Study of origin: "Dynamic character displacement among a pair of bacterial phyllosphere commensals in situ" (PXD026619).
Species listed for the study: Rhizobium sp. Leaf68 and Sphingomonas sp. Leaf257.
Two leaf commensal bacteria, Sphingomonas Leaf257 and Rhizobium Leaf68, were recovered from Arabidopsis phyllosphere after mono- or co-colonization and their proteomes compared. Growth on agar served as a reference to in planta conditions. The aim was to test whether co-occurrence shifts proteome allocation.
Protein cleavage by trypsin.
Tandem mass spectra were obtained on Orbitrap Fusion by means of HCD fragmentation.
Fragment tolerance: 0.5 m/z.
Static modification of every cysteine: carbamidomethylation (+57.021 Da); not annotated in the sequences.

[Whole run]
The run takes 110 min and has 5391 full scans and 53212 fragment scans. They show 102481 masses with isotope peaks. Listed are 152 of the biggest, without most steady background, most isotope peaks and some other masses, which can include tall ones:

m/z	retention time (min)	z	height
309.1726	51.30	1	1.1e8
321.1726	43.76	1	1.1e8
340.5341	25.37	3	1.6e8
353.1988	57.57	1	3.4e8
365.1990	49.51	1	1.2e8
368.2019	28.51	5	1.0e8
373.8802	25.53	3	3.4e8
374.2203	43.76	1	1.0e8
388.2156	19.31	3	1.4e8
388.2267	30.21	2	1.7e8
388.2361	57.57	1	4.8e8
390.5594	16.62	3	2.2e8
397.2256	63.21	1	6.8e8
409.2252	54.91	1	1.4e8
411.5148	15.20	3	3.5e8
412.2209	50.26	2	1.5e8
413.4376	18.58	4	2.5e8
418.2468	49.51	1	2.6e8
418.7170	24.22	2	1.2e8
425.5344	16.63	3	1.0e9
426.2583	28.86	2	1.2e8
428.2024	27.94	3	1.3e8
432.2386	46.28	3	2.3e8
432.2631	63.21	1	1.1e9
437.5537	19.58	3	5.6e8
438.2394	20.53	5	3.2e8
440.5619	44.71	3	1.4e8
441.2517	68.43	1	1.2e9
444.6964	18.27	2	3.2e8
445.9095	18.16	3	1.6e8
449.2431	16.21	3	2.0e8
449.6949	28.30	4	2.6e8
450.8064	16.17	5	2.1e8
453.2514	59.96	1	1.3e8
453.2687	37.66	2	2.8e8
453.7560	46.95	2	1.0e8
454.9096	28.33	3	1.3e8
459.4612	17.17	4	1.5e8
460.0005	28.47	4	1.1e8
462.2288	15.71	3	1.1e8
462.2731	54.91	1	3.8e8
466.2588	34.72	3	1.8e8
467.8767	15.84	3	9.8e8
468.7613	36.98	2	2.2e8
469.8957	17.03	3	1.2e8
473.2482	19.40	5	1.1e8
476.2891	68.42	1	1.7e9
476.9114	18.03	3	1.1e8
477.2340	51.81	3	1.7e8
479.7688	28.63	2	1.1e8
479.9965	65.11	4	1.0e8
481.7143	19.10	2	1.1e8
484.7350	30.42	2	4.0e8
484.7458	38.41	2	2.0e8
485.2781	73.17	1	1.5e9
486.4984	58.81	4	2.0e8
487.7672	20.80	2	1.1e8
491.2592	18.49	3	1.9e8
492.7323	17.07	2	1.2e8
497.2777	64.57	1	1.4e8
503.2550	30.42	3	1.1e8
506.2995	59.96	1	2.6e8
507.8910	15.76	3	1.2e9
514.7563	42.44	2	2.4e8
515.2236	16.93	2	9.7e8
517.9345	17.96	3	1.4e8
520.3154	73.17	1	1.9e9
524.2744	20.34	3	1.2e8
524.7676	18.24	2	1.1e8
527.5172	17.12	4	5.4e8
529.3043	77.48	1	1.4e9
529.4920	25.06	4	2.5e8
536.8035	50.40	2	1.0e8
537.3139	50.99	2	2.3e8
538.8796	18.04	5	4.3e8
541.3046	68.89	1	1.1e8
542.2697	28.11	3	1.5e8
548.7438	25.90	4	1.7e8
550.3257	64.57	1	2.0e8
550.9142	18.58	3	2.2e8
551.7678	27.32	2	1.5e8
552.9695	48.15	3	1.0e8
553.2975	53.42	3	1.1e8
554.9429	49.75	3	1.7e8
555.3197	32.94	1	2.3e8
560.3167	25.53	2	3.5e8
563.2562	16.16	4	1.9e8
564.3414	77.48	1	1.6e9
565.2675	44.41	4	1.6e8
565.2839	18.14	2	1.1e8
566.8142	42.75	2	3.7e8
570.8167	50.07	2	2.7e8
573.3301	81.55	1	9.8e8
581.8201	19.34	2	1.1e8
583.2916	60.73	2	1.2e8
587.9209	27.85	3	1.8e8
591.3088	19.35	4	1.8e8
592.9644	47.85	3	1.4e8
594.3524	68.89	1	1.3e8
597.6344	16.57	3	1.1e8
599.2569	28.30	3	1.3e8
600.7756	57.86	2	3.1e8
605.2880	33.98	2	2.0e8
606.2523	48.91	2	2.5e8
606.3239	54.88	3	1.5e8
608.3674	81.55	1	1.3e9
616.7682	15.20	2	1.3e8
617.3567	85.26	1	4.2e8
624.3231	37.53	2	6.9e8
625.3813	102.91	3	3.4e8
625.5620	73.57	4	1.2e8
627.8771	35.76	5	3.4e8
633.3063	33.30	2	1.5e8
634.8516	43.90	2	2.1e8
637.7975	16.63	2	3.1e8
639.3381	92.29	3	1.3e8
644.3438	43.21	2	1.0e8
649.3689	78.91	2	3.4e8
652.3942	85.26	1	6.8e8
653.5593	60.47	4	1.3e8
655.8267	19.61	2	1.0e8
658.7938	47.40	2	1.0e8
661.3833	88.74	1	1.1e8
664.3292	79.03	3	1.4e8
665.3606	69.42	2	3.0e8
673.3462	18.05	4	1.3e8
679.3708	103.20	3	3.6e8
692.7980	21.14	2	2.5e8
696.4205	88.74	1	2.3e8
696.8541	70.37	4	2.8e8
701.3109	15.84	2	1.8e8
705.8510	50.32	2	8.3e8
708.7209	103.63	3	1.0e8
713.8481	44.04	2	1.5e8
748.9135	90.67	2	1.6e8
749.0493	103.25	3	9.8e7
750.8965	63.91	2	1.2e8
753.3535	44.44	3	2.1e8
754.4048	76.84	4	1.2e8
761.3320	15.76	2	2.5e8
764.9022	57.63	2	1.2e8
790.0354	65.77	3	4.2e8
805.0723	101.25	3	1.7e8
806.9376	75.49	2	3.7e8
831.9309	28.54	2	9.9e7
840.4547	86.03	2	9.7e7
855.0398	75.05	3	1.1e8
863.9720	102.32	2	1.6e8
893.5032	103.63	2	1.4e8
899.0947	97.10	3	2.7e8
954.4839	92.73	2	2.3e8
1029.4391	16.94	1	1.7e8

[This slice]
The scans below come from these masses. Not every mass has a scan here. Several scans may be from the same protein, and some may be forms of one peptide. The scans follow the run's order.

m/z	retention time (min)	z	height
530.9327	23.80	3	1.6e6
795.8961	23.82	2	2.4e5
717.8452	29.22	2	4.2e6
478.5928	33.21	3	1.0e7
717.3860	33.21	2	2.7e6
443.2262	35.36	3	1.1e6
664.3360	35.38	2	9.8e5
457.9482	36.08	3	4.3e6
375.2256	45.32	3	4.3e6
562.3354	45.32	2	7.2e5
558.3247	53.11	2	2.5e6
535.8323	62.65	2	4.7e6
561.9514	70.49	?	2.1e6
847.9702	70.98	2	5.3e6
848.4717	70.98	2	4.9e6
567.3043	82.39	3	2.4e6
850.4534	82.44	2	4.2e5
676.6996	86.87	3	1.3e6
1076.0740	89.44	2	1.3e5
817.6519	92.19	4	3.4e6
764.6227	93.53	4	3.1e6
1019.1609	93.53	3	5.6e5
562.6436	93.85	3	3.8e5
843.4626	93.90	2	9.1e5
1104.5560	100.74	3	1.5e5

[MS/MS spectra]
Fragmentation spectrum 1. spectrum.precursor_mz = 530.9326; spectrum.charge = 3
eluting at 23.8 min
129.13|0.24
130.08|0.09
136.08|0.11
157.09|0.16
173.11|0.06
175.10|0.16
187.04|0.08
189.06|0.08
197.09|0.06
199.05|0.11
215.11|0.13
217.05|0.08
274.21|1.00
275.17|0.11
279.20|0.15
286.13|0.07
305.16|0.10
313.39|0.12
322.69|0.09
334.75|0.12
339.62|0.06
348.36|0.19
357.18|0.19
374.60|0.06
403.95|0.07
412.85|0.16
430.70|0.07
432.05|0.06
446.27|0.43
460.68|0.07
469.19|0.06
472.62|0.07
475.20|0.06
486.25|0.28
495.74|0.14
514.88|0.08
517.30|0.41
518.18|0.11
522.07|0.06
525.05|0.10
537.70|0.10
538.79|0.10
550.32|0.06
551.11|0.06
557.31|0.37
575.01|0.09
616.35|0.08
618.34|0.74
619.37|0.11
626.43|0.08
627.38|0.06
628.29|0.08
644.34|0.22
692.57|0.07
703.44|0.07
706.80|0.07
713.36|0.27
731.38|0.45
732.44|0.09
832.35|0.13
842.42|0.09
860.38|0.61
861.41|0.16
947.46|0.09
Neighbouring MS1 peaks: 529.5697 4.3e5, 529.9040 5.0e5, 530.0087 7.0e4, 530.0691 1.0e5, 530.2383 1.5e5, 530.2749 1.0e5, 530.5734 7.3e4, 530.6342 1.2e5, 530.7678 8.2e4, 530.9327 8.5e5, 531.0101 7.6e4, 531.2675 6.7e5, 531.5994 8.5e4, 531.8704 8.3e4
Call: RASGNASSELTAGDVR [very strong]
Source protein: Response regulator transcription factor (HKX05_10130, A0A147JCT5, Sphingomonas sanguinis)
Ion assignments: 175.10 [y1]; 274.21 [y2]; 446.27 [y4]; 517.30 [y5]; 618.34 [y6]; 947.46 [y9]; 486.25 [b5]; 557.31 [b6]; 279.20 [b6^2]; 644.34 [b7]; 322.69 [b7^2]; 537.70 [b11^2]; 157.09 [y1-18]; 469.19 [b5-17]; 129.13 [a1]; 616.35 [a7]; 713.36 [b8-18 or y7-18]; 731.38 [y7 or b8]; 842.42 [b9-18 or y8-18]; 860.38 [b9 or y8]; 525.05 [p-18^3]; 518.18 [y5 M+1]; 619.37 [y6 M+1]

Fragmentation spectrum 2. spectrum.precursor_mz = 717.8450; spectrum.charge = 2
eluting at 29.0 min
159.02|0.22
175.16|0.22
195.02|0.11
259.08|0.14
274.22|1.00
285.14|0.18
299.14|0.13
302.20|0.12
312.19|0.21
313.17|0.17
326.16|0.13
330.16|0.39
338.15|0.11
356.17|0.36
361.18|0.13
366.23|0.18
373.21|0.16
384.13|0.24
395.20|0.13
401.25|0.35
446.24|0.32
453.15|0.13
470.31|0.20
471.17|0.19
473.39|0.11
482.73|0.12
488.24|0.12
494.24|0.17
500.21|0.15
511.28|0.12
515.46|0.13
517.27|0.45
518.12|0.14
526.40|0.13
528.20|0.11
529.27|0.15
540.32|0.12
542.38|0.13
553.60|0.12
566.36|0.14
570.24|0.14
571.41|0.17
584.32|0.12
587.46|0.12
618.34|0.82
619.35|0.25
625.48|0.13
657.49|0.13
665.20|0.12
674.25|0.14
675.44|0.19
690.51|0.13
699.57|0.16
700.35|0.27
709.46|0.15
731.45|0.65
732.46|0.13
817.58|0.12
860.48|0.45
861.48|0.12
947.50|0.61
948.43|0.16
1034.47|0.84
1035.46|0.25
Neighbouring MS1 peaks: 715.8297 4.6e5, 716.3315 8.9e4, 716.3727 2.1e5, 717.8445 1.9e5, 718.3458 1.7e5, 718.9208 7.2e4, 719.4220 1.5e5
Relative to scan 1, this peptide measures about 156.10 Da lighter. Recurring here: scan 1's y1, y2, y4, y5, y6 and y9. Shifted by that mass: that scan's b5 to 330.16 (b4 here), b6 to 401.25 (b5 here), b7 to 488.24 (b6 here).
Call: ASGNASSELTAGDVR [very strong]
Source protein: Response regulator transcription factor (HKX05_10130, A0A147JCT5, Sphingomonas sanguinis)
Ion assignments: 175.16 [y1]; 274.22 [y2]; 446.24 [y4]; 517.27 [y5]; 618.34 [y6]; 731.45 [y7]; 366.23 [y7^2]; 860.48 [y8]; 947.50 [y9]; 1034.47 [y10]; 159.02 [b2]; 330.16 [b4]; 401.25 [b5]; 488.24 [b6]; 312.19 [b4-18]; 384.13 [b5-17]; 470.31 [b6-18]; 302.20 [a4]; 373.21 [a5]; 518.12 [y5 M+1]; 619.35 [y6 M+1]; 732.46 [y7 M+1]; 861.48 [y8 M+1]; 948.43 [y9 M+1]; 1035.46 [y10 M+1]

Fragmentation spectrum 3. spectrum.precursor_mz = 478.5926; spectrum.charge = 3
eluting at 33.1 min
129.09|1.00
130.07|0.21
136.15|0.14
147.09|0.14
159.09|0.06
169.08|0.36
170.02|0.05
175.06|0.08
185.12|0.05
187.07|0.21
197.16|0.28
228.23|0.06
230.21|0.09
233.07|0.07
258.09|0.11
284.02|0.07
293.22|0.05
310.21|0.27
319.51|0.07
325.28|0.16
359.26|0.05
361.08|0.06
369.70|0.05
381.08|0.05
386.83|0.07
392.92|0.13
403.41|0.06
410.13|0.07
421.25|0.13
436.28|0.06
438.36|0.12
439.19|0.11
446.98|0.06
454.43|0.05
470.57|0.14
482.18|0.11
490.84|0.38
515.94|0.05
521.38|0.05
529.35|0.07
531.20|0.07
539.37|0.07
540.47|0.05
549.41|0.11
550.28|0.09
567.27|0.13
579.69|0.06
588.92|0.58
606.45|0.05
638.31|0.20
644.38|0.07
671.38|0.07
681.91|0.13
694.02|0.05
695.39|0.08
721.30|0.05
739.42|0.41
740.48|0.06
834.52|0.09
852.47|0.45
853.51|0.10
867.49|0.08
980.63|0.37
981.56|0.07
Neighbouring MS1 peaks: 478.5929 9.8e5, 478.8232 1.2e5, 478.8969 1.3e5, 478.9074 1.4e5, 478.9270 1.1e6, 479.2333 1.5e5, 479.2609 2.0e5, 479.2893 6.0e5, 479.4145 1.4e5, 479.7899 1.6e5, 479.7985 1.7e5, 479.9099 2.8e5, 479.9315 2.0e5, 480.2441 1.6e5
Call: AGEPVKLTAQEYK [very strong]
Source protein: Response regulator transcription factor (HKX05_10130, A0A147JCT5, Sphingomonas sanguinis)
Ion assignments: 147.09 [y1]; 310.21 [y2]; 439.19 [y3]; 567.27 [y4]; 638.31 [y5]; 739.42 [y6]; 852.47 [y7]; 980.63 [y8]; 490.84 [y8^2]; 588.92 [y10^2]; 392.92 [y10^3]; 681.91 [y12^2]; 129.09 [b2]; 258.09 [b3]; 695.39 [b7]; 867.49 [b9]; 293.22 [y2-17]; 421.25 [y3-18]; 436.28 [b5-18]; 230.21 [a3]; 136.15 [immonium Y]; 740.48 [y6 M+1]; 853.51 [y7 M+1]; 981.56 [y8 M+1]

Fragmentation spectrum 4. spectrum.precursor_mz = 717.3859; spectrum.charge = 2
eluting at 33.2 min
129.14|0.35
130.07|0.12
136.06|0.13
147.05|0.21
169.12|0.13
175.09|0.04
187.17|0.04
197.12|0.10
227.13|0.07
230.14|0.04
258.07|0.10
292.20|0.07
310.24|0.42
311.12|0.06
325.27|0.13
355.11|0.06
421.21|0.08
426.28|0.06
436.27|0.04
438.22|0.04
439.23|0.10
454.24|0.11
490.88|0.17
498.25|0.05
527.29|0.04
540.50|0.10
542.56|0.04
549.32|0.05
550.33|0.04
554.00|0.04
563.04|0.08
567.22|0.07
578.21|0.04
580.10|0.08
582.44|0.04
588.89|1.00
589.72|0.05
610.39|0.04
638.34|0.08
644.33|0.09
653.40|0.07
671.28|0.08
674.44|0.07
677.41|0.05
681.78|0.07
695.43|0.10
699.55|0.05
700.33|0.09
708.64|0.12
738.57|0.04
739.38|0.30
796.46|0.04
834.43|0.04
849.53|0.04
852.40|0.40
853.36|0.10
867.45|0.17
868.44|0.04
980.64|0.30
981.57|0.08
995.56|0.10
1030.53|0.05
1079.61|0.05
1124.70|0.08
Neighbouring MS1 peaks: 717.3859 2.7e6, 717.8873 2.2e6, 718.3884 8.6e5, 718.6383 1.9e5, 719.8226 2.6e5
The same neutral mass as scan 3, in a different charge state and at about the same time. Recurring here: scan 3's y4, y5, y6, y7, y8, y8^2, y10^2 and y12^2.
Call: AGEPVKLTAQEYK [very strong]
Source protein: Response regulator transcription factor (HKX05_10130, A0A147JCT5, Sphingomonas sanguinis)
Ion assignments: 147.05 [y1]; 310.24 [y2]; 439.23 [y3]; 567.22 [y4]; 638.34 [y5]; 739.38 [y6]; 852.40 [y7]; 980.64 [y8]; 490.88 [y8^2]; 1079.61 [y9]; 540.50 [y9^2]; 588.89 [y10^2]; 653.40 [y11^2]; 681.78 [y12^2]; 258.07 [b3]; 355.11 [b4]; 454.24 [b5]; 582.44 [b6]; 695.43 [b7]; 796.46 [b8]; 867.45 [b9]; 995.56 [b10]; 1124.70 [b11]; 563.04 [b11^2]; 292.20 [y2-18]; 421.21 [y3-18]; 549.32 [y4-18]; 834.43 [y7-18]; 436.27 [b5-18]; 677.41 [b7-18]; 849.53 [b9-18]; 230.14 [a3]; 426.28 [a5]; 129.14 [b2 or y1-18]; 644.33 [b12^2 or y11-18^2]; 708.64 [p-18^2]; 136.06 [immonium Y]; 853.36 [y7 M+1]; 868.44 [b9 M+1]; 981.57 [y8 M+1]

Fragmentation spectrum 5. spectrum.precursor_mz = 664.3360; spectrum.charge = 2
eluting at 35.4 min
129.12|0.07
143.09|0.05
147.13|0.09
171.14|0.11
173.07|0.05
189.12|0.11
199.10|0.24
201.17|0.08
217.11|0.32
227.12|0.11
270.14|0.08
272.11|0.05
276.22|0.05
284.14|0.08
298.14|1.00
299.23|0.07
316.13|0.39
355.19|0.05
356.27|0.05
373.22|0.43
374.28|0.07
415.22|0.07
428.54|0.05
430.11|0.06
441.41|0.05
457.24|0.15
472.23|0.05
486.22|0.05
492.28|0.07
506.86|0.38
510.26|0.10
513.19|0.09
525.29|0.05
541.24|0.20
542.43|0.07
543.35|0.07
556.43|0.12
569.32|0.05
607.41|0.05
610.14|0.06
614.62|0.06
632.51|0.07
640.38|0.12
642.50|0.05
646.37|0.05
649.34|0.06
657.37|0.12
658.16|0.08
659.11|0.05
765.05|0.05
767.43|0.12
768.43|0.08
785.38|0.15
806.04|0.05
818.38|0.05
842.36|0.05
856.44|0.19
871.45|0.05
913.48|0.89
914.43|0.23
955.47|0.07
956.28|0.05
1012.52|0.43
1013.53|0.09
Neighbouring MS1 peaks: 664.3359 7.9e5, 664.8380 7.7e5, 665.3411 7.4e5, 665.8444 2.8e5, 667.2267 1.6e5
Call: DTVVGAQFHPEK [very strong]
Source protein: Imidazole glycerol phosphate synthase subunit HisH (hisH, A0A7Y7QSX8, Sphingomonas sanguinis)
Ion assignments: 147.13 [y1]; 276.22 [y2]; 373.22 [y3]; 510.26 [y4]; 657.37 [y5]; 785.38 [y6]; 856.44 [y7]; 913.48 [y8]; 457.24 [y8^2]; 1012.52 [y9]; 506.86 [y9^2]; 556.43 [y10^2]; 217.11 [b2]; 316.13 [b3]; 415.22 [b4]; 472.23 [b5]; 543.35 [b6]; 818.38 [b8]; 955.47 [b9]; 129.12 [y1-18]; 355.19 [y3-18]; 492.28 [y4-18]; 640.38 [y5-17]; 767.43 [y6-18]; 199.10 [b2-18]; 298.14 [b3-18]; 525.29 [b6-18]; 189.12 [a2]; 374.28 [y3 M+1]; 914.43 [y8 M+1]; 956.28 [b9 M+1]; 1013.53 [y9 M+1]

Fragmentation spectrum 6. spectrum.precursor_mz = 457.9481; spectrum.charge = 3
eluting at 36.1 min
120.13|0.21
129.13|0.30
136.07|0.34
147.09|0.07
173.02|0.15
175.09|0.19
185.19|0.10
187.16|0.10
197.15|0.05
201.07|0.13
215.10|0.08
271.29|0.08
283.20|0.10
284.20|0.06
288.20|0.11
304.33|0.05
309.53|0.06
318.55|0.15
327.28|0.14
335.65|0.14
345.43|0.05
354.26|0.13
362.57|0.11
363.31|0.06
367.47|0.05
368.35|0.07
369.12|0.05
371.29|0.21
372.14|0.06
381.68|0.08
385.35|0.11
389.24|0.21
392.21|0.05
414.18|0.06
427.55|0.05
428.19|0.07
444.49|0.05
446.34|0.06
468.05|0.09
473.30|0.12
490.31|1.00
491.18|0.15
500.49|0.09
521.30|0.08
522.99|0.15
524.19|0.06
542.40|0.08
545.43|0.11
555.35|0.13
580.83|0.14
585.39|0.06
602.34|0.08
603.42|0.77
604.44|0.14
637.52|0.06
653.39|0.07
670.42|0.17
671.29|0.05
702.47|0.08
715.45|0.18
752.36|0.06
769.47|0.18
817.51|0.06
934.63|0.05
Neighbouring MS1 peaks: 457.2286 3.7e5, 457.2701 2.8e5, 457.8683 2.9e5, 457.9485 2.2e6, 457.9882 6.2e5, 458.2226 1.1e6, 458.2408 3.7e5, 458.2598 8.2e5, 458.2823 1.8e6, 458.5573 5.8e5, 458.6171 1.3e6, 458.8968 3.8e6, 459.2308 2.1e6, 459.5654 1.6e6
Call: KKLGQDVITTIR [very strong]
Source protein: Response regulator transcription factor (HKX05_10130, A0A147JCT5, Sphingomonas sanguinis)
Ion assignments: 175.09 [y1]; 288.20 [y2]; 389.24 [y3]; 490.31 [y4]; 603.42 [y5]; 702.47 [y6]; 817.51 [y7]; 129.13 [b2^2]; 555.35 [b5]; 670.42 [b6]; 335.65 [b6^2]; 769.47 [b7]; 385.35 [b7^2]; 362.57 [b10^3]; 371.29 [y3-18]; 585.39 [y5-18]; 653.39 [b6-17]; 473.30 [y8^2 or y4-17]; 372.14 [y3-18 M+1]; 491.18 [y4 M+1]; 604.44 [y5 M+1]; 671.29 [b6 M+1]

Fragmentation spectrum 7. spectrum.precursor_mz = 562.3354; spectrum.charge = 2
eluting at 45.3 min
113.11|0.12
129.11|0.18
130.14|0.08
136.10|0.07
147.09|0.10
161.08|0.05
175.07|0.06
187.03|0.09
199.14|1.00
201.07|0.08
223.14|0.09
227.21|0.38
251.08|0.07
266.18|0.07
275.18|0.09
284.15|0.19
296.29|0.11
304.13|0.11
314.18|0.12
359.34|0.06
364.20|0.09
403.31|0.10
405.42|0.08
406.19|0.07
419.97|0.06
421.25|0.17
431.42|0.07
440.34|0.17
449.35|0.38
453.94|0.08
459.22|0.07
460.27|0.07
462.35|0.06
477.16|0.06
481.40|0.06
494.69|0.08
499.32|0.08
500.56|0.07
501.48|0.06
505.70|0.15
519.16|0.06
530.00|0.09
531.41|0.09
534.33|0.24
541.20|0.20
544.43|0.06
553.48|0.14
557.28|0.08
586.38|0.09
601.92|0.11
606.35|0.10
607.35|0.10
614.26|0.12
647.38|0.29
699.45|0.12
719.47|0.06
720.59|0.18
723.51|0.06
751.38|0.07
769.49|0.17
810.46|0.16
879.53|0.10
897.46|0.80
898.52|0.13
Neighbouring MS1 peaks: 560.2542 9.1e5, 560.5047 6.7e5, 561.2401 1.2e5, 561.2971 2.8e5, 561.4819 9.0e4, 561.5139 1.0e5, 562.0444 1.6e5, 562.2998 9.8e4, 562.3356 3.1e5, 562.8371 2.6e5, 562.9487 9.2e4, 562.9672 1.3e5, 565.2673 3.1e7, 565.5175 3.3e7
Call: LLSYLLHHK [very strong]
Source protein: Response regulator transcription factor (HKX05_10130, A0A147JCT5, Sphingomonas sanguinis)
Ion assignments: 147.09 [y1]; 284.15 [y2]; 421.25 [y3]; 534.33 [y4]; 647.38 [y5]; 810.46 [y6]; 897.46 [y7]; 449.35 [y7^2]; 227.21 [b2]; 314.18 [b3]; 477.16 [b4]; 129.11 [y1-18]; 266.18 [y2-18]; 459.22 [b4-18]; 199.14 [a2]; 553.48 [p-18^2]; 136.10 [immonium Y]; 898.52 [y7 M+1]

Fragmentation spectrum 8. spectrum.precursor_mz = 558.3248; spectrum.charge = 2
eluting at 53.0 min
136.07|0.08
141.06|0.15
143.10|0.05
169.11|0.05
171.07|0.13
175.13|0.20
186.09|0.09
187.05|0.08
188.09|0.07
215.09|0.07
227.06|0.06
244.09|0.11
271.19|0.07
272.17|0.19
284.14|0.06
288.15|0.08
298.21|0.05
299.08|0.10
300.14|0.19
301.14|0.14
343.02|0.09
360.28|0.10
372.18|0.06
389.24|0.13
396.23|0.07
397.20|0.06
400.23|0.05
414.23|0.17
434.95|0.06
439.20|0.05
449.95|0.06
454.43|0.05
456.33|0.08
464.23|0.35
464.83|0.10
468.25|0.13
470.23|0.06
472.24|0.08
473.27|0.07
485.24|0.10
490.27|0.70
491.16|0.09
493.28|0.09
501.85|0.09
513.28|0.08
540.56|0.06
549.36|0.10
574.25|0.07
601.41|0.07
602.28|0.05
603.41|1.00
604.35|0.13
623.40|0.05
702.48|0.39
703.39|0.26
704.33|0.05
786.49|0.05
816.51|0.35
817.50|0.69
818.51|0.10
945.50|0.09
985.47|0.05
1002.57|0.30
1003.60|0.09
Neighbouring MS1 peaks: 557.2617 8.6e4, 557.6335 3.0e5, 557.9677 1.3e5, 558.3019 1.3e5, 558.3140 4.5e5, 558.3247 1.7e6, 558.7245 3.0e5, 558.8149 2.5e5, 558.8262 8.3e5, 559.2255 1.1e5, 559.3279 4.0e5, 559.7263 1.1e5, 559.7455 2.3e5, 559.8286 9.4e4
Against scan 6, this peptide measures about 256.19 Da lighter. Shared peaks include scan 6's y1, y2, y3, y4, y5, y6 and y7. Shifted by that mass: scan 6's b5 to 299.08 (b3 here), b6 to 414.23 (b4 here), b7 to 513.28 (b5 here).
Call: LGQDVITTIR [very strong]
Source protein: Response regulator transcription factor (HKX05_10130, A0A147JCT5, Sphingomonas sanguinis)
Ion assignments: 175.13 [y1]; 288.15 [y2]; 389.24 [y3]; 490.27 [y4]; 603.41 [y5]; 702.48 [y6]; 817.50 [y7]; 945.50 [y8]; 1002.57 [y9]; 501.85 [y9^2]; 171.07 [b2]; 299.08 [b3]; 414.23 [b4]; 513.28 [b5]; 372.18 [y3-17]; 472.24 [y4-18]; 985.47 [y9-17]; 396.23 [b4-18]; 143.10 [a2]; 485.24 [a5]; 549.36 [p-18^2]; 491.16 [y4 M+1]; 604.35 [y5 M+1]; 818.51 [y7 M+1]; 1003.60 [y9 M+1]

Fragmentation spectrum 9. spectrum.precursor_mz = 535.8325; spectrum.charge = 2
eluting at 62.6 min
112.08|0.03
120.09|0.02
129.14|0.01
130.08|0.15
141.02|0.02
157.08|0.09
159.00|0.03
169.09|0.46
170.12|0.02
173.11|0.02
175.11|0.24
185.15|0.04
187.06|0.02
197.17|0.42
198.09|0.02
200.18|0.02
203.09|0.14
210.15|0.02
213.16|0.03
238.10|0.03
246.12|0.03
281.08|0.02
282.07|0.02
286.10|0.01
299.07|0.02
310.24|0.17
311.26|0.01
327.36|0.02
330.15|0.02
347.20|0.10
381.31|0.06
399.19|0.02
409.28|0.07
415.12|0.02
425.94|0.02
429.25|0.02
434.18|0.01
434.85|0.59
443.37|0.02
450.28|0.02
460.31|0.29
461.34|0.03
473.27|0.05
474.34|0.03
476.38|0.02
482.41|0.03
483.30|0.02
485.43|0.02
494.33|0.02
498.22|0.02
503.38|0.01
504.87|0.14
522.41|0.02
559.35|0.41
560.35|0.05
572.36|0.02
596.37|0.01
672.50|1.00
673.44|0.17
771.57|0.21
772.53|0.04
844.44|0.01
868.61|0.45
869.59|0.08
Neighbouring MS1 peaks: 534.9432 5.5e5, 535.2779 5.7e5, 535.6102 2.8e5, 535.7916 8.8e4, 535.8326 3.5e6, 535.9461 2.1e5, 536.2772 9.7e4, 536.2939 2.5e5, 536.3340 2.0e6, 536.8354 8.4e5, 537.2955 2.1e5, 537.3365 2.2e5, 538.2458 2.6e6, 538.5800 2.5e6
Call: TTPVLVLTAR [very strong]
Source protein: Response regulator transcription factor (HKX05_10130, A0A147JCT5, Sphingomonas sanguinis)
Ion assignments: 246.12 [y2]; 347.20 [y3]; 460.31 [y4]; 559.35 [y5]; 672.50 [y6]; 771.57 [y7]; 868.61 [y8]; 434.85 [y8^2]; 485.43 [y9^2]; 203.09 [b2]; 399.19 [b4]; 157.08 [y1-18]; 185.15 [b2-18]; 381.31 [b4-18]; 494.33 [b5-18]; 175.11 [y1 or a2]; 461.34 [y4 M+1]; 560.35 [y5 M+1]; 673.44 [y6 M+1]; 772.53 [y7 M+1]; 869.59 [y8 M+1]

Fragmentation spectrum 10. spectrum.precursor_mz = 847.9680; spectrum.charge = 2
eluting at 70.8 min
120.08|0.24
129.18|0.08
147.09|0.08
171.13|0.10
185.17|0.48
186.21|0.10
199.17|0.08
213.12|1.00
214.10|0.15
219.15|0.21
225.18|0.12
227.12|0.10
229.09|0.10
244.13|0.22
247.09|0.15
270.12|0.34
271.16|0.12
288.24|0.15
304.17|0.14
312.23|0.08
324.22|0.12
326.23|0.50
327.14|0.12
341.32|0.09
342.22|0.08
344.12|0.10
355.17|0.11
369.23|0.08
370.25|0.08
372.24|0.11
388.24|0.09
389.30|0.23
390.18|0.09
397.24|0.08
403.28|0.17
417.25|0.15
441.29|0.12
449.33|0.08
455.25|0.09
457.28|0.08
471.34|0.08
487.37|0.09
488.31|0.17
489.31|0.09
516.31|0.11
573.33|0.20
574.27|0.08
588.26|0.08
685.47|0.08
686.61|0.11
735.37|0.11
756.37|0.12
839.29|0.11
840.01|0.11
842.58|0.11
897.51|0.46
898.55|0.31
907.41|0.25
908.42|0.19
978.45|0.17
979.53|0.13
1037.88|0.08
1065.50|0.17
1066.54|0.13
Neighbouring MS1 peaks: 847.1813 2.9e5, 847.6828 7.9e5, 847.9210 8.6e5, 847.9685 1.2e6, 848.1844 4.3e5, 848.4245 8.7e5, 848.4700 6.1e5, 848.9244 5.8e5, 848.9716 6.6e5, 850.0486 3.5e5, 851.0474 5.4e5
Call: VLIVEDEPNLGQQLK [strong]
Source protein: Response regulator transcription factor (HKX05_10130, A0A147JCT5, Sphingomonas sanguinis)
Ion assignments: 147.09 [y1]; 388.24 [y3]; 516.31 [y4]; 573.33 [y5]; 686.61 [y6]; 897.51 [y8]; 449.33 [y8^2]; 685.47 [y12^2]; 213.12 [b2]; 326.23 [b3]; 129.18 [y1-18]; 370.25 [y3-18]; 185.17 [a2]; 397.24 [a4]; 839.29 [p-18^2]; 574.27 [y5 M+1]; 898.55 [y8 M+1]

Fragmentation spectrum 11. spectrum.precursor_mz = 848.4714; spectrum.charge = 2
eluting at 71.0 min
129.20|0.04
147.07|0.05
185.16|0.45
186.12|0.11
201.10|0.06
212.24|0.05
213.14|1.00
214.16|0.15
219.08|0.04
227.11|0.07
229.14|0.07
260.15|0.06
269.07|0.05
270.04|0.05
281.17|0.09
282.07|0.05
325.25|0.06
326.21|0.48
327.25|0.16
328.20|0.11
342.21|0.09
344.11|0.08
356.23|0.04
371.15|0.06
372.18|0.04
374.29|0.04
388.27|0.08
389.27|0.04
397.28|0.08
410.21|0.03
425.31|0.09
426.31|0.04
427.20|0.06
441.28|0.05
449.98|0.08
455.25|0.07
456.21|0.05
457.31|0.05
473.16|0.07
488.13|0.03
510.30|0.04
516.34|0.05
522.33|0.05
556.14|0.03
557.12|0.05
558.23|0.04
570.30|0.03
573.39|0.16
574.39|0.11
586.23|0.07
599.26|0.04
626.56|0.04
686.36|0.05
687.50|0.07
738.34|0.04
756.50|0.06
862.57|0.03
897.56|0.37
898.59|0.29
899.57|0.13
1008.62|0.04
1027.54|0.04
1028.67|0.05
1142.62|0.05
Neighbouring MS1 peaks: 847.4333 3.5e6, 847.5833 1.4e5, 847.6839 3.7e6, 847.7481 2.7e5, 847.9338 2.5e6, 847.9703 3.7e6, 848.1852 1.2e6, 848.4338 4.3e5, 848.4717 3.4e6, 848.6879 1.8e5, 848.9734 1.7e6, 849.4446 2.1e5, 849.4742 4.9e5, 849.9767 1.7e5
Call: VLIVEDEPNLGQQLK selected as M+1 [strong]
Source protein: Response regulator transcription factor (HKX05_10130, A0A147JCT5, Sphingomonas sanguinis)
Ion assignments: 147.07 [y1]; 260.15 [y2]; 388.27 [y3]; 516.34 [y4]; 573.39 [y5]; 686.36 [y6]; 897.56 [y8]; 213.14 [b2]; 326.21 [b3]; 425.31 [b4]; 129.20 [y1-18]; 371.15 [y3-17]; 1008.62 [y9-18]; 185.16 [a2]; 397.28 [a4]

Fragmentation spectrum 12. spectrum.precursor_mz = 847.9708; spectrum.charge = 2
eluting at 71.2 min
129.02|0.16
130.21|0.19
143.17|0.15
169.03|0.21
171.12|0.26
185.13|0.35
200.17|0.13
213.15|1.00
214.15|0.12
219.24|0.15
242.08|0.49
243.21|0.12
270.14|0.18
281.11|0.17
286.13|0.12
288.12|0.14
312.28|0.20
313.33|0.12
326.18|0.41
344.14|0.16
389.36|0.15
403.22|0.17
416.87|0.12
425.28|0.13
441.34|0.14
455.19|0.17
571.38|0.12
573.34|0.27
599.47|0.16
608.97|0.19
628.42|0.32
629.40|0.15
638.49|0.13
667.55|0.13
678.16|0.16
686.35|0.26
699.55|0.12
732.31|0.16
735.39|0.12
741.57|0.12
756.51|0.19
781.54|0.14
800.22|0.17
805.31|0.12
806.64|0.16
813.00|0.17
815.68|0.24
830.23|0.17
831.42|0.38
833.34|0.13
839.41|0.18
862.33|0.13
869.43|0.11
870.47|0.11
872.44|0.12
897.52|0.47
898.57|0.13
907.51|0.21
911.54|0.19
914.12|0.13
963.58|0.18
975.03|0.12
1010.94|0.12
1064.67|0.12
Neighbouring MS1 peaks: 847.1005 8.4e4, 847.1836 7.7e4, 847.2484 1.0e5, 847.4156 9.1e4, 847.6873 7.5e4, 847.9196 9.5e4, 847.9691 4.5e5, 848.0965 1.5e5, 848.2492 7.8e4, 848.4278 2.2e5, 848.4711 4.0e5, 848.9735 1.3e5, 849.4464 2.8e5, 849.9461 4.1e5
Same precursor as scan 10 and at about the same time. Shared peaks include that scan's b2, b3, y5, y6 and y8.
Call: VLIVEDEPNLGQQLK [strong]
Source protein: Response regulator transcription factor (HKX05_10130, A0A147JCT5, Sphingomonas sanguinis)
Ion assignments: 573.34 [y5]; 686.35 [y6]; 897.52 [y8]; 571.38 [y10^2]; 213.15 [b2]; 326.18 [b3]; 425.28 [b4]; 242.08 [y2-18]; 185.13 [a2]; 898.57 [y8 M+1]

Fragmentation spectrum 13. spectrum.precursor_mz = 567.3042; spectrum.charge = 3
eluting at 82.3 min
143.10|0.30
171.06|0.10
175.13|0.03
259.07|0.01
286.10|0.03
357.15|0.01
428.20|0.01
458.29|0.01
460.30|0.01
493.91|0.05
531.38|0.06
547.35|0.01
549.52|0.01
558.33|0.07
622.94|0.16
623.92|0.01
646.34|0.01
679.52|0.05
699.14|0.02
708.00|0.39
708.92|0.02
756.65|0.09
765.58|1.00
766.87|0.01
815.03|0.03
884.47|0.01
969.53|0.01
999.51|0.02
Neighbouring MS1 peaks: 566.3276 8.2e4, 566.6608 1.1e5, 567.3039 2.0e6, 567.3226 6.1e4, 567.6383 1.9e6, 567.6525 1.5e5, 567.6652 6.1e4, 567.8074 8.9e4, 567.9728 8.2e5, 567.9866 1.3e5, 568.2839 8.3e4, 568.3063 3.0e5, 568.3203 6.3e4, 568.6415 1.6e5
Call: AVDGLEEALRDAALTR [very strong]
Source protein: Imidazole glycerol phosphate synthase subunit HisH (hisH, A0A7Y7QSX8, Sphingomonas sanguinis)
Ion assignments: 175.13 [y1]; 460.30 [y4]; 531.38 [y5]; 646.34 [y6]; 493.91 [y9^2]; 558.33 [y10^2]; 622.94 [y11^2]; 679.52 [y12^2]; 708.00 [y13^2]; 765.58 [y14^2]; 815.03 [y15^2]; 171.06 [b2]; 286.10 [b3]; 756.65 [y14-18^2]; 143.10 [a2]

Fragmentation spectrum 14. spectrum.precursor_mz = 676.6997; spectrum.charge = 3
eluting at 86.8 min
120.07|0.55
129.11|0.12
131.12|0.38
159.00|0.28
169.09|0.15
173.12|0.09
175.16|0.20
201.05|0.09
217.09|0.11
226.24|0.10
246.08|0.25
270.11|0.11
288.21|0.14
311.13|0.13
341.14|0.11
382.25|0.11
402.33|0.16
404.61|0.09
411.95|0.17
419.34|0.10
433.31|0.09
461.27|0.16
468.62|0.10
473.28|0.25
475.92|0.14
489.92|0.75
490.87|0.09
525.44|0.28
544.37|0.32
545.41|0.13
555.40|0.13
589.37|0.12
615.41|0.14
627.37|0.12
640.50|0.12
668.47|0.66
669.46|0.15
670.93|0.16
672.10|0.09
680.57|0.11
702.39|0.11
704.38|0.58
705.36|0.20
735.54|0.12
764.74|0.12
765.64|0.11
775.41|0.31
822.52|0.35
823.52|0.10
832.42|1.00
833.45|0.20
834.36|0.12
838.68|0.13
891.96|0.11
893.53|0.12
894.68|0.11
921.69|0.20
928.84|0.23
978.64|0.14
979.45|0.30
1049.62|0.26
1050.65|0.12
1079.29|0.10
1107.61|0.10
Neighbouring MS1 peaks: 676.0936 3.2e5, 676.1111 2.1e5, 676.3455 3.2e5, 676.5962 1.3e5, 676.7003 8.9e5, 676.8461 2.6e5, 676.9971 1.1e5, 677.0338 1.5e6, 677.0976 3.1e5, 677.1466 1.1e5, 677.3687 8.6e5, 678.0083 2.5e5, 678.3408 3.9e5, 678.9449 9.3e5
Call: ADRIVLPGVGAFGACAANLR [very strong]
Source protein: Imidazole glycerol phosphate synthase subunit HisH (hisH, A0A7Y7QSX8, Sphingomonas sanguinis)
Ion assignments: 175.16 [y1]; 288.21 [y2]; 402.33 [y3]; 473.28 [y4]; 544.37 [y5]; 704.38 [y6]; 775.41 [y7]; 832.42 [y8]; 979.45 [y9]; 1107.61 [y11]; 555.40 [b5]; 668.47 [b6]; 822.52 [b8]; 411.95 [b8^2]; 461.27 [b9^2]; 978.64 [b10]; 489.92 [b10^2]; 1049.62 [b11]; 525.44 [b11^2]; 627.37 [b13^2]; 169.09 [b2-18]; 159.00 [a2]; 921.69 [y18^2 or b9]; 670.93 [p-18^3]; 120.07 [immonium F]; 545.41 [y5 M+1]; 669.46 [b6 M+1]; 705.36 [y6 M+1]; 823.52 [b8 M+1]; 833.45 [y8 M+1]; 1050.65 [b11 M+1]

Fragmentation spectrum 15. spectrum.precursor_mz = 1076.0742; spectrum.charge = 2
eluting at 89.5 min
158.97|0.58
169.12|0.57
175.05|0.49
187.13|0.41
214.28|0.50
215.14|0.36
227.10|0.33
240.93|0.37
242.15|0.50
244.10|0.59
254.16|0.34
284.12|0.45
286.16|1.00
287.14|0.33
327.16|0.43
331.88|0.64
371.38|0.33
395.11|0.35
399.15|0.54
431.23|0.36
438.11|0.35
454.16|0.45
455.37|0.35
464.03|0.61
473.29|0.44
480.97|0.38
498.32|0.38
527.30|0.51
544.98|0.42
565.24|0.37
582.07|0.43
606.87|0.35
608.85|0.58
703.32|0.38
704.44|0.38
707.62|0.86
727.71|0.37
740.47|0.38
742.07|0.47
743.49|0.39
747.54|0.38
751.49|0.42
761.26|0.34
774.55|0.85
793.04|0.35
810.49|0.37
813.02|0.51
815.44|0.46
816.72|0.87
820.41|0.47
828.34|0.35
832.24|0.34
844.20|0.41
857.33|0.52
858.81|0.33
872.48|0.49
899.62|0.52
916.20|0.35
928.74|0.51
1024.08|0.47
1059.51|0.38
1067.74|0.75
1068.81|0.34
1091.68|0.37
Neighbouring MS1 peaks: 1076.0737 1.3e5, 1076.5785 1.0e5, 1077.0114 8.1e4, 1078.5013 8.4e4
Call: TLALIDIESGNLHSVDNALR [weak]
Source protein: Imidazole glycerol phosphate synthase subunit HisH (hisH, A0A7Y7QSX8, Sphingomonas sanguinis), if the peptide is right
Ion assignments: 175.05 [y1]; 473.29 [y4]; 774.55 [y7]; 820.41 [y15^2]; 286.16 [b3]; 399.15 [b4]; 740.47 [b7]; 187.13 [a2]

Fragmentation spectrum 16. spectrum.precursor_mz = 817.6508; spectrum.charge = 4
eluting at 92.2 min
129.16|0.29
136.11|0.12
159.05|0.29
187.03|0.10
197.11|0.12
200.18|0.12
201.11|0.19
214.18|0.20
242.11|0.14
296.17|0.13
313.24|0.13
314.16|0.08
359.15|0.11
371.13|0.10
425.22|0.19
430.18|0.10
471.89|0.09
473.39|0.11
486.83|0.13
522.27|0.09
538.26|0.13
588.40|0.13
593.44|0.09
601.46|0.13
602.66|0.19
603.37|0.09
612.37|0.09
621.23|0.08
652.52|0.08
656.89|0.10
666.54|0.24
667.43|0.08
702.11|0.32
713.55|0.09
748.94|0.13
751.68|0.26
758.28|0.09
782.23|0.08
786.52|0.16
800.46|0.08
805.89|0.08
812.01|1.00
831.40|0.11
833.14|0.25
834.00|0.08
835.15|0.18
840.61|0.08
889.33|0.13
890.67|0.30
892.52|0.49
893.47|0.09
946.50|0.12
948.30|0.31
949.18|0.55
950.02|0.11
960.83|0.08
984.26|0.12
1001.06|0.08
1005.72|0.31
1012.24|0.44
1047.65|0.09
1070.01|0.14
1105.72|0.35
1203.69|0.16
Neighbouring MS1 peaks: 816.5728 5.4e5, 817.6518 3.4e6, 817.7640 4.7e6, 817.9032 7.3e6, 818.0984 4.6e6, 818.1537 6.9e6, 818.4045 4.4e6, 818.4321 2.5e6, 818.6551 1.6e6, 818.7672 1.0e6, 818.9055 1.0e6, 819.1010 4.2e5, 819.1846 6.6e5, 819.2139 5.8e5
Call: DSWSDKVAGLDAGADDYVAKPFQTEELIAR [very strong]
Source protein: Response regulator transcription factor (HKX05_10130, A0A147JCT5, Sphingomonas sanguinis)
Ion assignments: 359.15 [y3]; 601.46 [y5]; 831.40 [y7]; 1203.69 [y10]; 666.54 [y11^2]; 702.11 [y12^2]; 751.68 [y13^2]; 833.14 [y14^2]; 890.67 [y15^2]; 948.30 [y16^2]; 1012.24 [y18^2]; 1047.65 [y19^2]; 960.83 [y27^3]; 889.33 [b8]; 946.50 [b9]; 371.13 [b3-18]; 800.46 [b7-18]; 136.11 [immonium Y]; 159.05 [immonium W]

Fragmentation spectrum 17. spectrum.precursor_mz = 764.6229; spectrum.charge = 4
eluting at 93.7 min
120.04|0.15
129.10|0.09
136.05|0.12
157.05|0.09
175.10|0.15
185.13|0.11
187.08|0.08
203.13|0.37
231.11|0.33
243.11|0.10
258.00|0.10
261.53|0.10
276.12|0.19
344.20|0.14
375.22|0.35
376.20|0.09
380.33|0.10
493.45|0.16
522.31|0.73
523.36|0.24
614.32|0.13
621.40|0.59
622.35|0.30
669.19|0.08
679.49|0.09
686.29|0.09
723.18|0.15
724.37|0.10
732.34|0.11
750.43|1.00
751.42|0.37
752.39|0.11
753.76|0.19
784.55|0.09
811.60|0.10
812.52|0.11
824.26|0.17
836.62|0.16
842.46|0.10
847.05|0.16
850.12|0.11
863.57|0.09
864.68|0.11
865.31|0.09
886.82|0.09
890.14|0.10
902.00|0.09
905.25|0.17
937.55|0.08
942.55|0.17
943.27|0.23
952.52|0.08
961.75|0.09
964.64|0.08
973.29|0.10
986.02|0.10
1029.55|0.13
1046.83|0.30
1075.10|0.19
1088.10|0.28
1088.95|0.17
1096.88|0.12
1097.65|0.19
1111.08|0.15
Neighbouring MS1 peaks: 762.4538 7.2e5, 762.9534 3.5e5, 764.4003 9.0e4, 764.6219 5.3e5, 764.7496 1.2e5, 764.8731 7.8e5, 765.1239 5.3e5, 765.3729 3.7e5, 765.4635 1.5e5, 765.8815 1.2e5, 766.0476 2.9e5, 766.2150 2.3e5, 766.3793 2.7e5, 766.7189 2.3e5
Call: TELIEHIYDQDFDRDSNTIEVFVTR [very strong]
Source protein: Response regulator transcription factor (HKX05_10130, A0A147JCT5, Sphingomonas sanguinis)
Ion assignments: 175.10 [y1]; 276.12 [y2]; 375.22 [y3]; 522.31 [y4]; 621.40 [y5]; 750.43 [y6]; 863.57 [y7]; 964.64 [y8]; 850.12 [y14^2]; 231.11 [b2]; 344.20 [b3]; 679.49 [b11^2]; 1088.10 [b18-18^2]; 203.13 [a2]; 120.04 [immonium F]; 136.05 [immonium Y]; 376.20 [y3 M+1]; 523.36 [y4 M+1]; 622.35 [y5 M+1]; 751.42 [y6 M+1]

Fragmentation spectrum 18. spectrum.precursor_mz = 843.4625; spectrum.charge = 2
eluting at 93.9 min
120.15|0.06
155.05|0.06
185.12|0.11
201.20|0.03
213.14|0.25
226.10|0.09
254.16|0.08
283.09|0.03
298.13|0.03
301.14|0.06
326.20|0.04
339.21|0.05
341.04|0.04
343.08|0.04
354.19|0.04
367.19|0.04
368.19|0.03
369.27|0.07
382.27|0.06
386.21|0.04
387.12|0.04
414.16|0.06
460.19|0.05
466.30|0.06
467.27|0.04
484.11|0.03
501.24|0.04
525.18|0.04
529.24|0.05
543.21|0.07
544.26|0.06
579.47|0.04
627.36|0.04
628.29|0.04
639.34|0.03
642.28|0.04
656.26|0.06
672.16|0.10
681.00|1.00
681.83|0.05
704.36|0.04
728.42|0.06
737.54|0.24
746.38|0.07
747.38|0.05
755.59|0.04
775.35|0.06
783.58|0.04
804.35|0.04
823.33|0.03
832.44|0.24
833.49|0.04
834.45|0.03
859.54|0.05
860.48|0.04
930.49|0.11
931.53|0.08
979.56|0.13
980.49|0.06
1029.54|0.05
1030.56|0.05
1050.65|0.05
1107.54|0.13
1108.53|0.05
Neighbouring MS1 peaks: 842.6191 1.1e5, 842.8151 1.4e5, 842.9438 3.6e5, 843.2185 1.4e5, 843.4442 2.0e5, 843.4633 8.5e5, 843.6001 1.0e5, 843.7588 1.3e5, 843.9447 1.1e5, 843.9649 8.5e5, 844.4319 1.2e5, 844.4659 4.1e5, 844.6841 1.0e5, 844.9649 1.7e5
Against scan 14, this peptide measures about 342.17 Da lighter. Shared peaks include that scan's y6, y7, y8, y9 and y11. Shifted by that mass: scan 14's b5 to 213.14 (b2 here), b6 to 326.20 (b3 here).
Call: IVLPGVGAFGACAANLR [very strong]
Source protein: Imidazole glycerol phosphate synthase subunit HisH (hisH, A0A7Y7QSX8, Sphingomonas sanguinis)
Ion assignments: 704.36 [y6]; 775.35 [y7]; 832.44 [y8]; 979.56 [y9]; 1050.65 [y10]; 1107.54 [y11]; 681.00 [y14^2]; 737.54 [y15^2]; 213.14 [b2]; 326.20 [b3]; 579.47 [b6]; 185.12 [a2]; 120.15 [immonium F]; 833.49 [y8 M+1]; 980.49 [y9 M+1]; 1108.53 [y11 M+1]

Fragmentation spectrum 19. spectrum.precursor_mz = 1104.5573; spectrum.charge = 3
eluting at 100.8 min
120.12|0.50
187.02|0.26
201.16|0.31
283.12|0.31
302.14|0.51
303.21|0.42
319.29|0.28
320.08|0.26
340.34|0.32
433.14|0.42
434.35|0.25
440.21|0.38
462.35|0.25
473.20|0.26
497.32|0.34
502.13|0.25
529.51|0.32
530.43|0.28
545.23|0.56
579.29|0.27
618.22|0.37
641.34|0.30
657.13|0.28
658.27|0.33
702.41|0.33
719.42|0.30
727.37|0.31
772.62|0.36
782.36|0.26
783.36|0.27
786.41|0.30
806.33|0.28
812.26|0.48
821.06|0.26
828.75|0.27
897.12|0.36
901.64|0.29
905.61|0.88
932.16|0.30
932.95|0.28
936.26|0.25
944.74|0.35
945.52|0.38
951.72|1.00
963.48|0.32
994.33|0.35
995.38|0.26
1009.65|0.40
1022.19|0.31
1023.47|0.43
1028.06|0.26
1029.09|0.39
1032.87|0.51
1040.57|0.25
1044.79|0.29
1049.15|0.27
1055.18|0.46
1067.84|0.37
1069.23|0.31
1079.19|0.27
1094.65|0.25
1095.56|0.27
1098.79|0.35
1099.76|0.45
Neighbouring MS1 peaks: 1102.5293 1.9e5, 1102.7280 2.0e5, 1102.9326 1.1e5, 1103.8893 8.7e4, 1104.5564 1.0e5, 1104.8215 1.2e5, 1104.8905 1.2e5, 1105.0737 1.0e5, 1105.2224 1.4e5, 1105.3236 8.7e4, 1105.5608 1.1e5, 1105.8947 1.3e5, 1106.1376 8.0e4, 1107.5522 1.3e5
Call: no confident match

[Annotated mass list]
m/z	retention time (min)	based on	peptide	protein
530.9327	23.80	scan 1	RASGNASSELTAGDVR	Response regulator transcription factor (A0A147JCT5)
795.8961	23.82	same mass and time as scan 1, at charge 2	RASGNASSELTAGDVR	Response regulator transcription factor (A0A147JCT5)
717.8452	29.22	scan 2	ASGNASSELTAGDVR	Response regulator transcription factor (A0A147JCT5)
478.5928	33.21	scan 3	AGEPVKLTAQEYK	Response regulator transcription factor (A0A147JCT5)
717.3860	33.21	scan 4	AGEPVKLTAQEYK	Response regulator transcription factor (A0A147JCT5)
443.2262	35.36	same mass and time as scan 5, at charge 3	DTVVGAQFHPEK	hisH
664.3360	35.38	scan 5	DTVVGAQFHPEK	hisH
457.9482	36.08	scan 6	KKLGQDVITTIR	Response regulator transcription factor (A0A147JCT5)
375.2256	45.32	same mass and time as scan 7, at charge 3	LLSYLLHHK	Response regulator transcription factor (A0A147JCT5)
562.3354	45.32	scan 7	LLSYLLHHK	Response regulator transcription factor (A0A147JCT5)
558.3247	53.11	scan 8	LGQDVITTIR	Response regulator transcription factor (A0A147JCT5)
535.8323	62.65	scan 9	TTPVLVLTAR	Response regulator transcription factor (A0A147JCT5)
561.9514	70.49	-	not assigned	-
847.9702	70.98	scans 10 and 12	VLIVEDEPNLGQQLK	Response regulator transcription factor (A0A147JCT5)
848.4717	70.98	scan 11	VLIVEDEPNLGQQLK selected as M+1	Response regulator transcription factor (A0A147JCT5)
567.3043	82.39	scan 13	AVDGLEEALRDAALTR	hisH
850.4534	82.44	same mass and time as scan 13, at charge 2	AVDGLEEALRDAALTR	hisH
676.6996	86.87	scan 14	ADRIVLPGVGAFGACAANLR	hisH
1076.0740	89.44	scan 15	TLALIDIESGNLHSVDNALR (uncertain)	hisH, if the peptide is right
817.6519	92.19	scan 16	DSWSDKVAGLDAGADDYVAKPFQTEELIAR	Response regulator transcription factor (A0A147JCT5)
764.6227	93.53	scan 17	TELIEHIYDQDFDRDSNTIEVFVTR	Response regulator transcription factor (A0A147JCT5)
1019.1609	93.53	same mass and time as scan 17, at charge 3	TELIEHIYDQDFDRDSNTIEVFVTR	Response regulator transcription factor (A0A147JCT5)
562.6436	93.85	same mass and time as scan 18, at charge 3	IVLPGVGAFGACAANLR	hisH
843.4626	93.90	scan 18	IVLPGVGAFGACAANLR	hisH
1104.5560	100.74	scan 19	not assigned	-

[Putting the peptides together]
- Scans 1, 2, 3, 4, 6, 7, 8, 9, 10, 11, 12, 16 and 17: 10 peptides of Response regulator transcription factor (HKX05_10130, A0A147JCT5, Sphingomonas sanguinis). These scans cover residues 3-17, 72-111, 118-133, 144-165, 172-196 and 199-210 of its 229 residues.
- Scans 5, 13, 14 and 18: 4 peptides of Imidazole glycerol phosphate synthase subunit HisH (hisH, A0A7Y7QSX8, Sphingomonas sanguinis). These scans cover residues 40-75 and 173-184 of its 201 residues. Scan 15 may belong here too.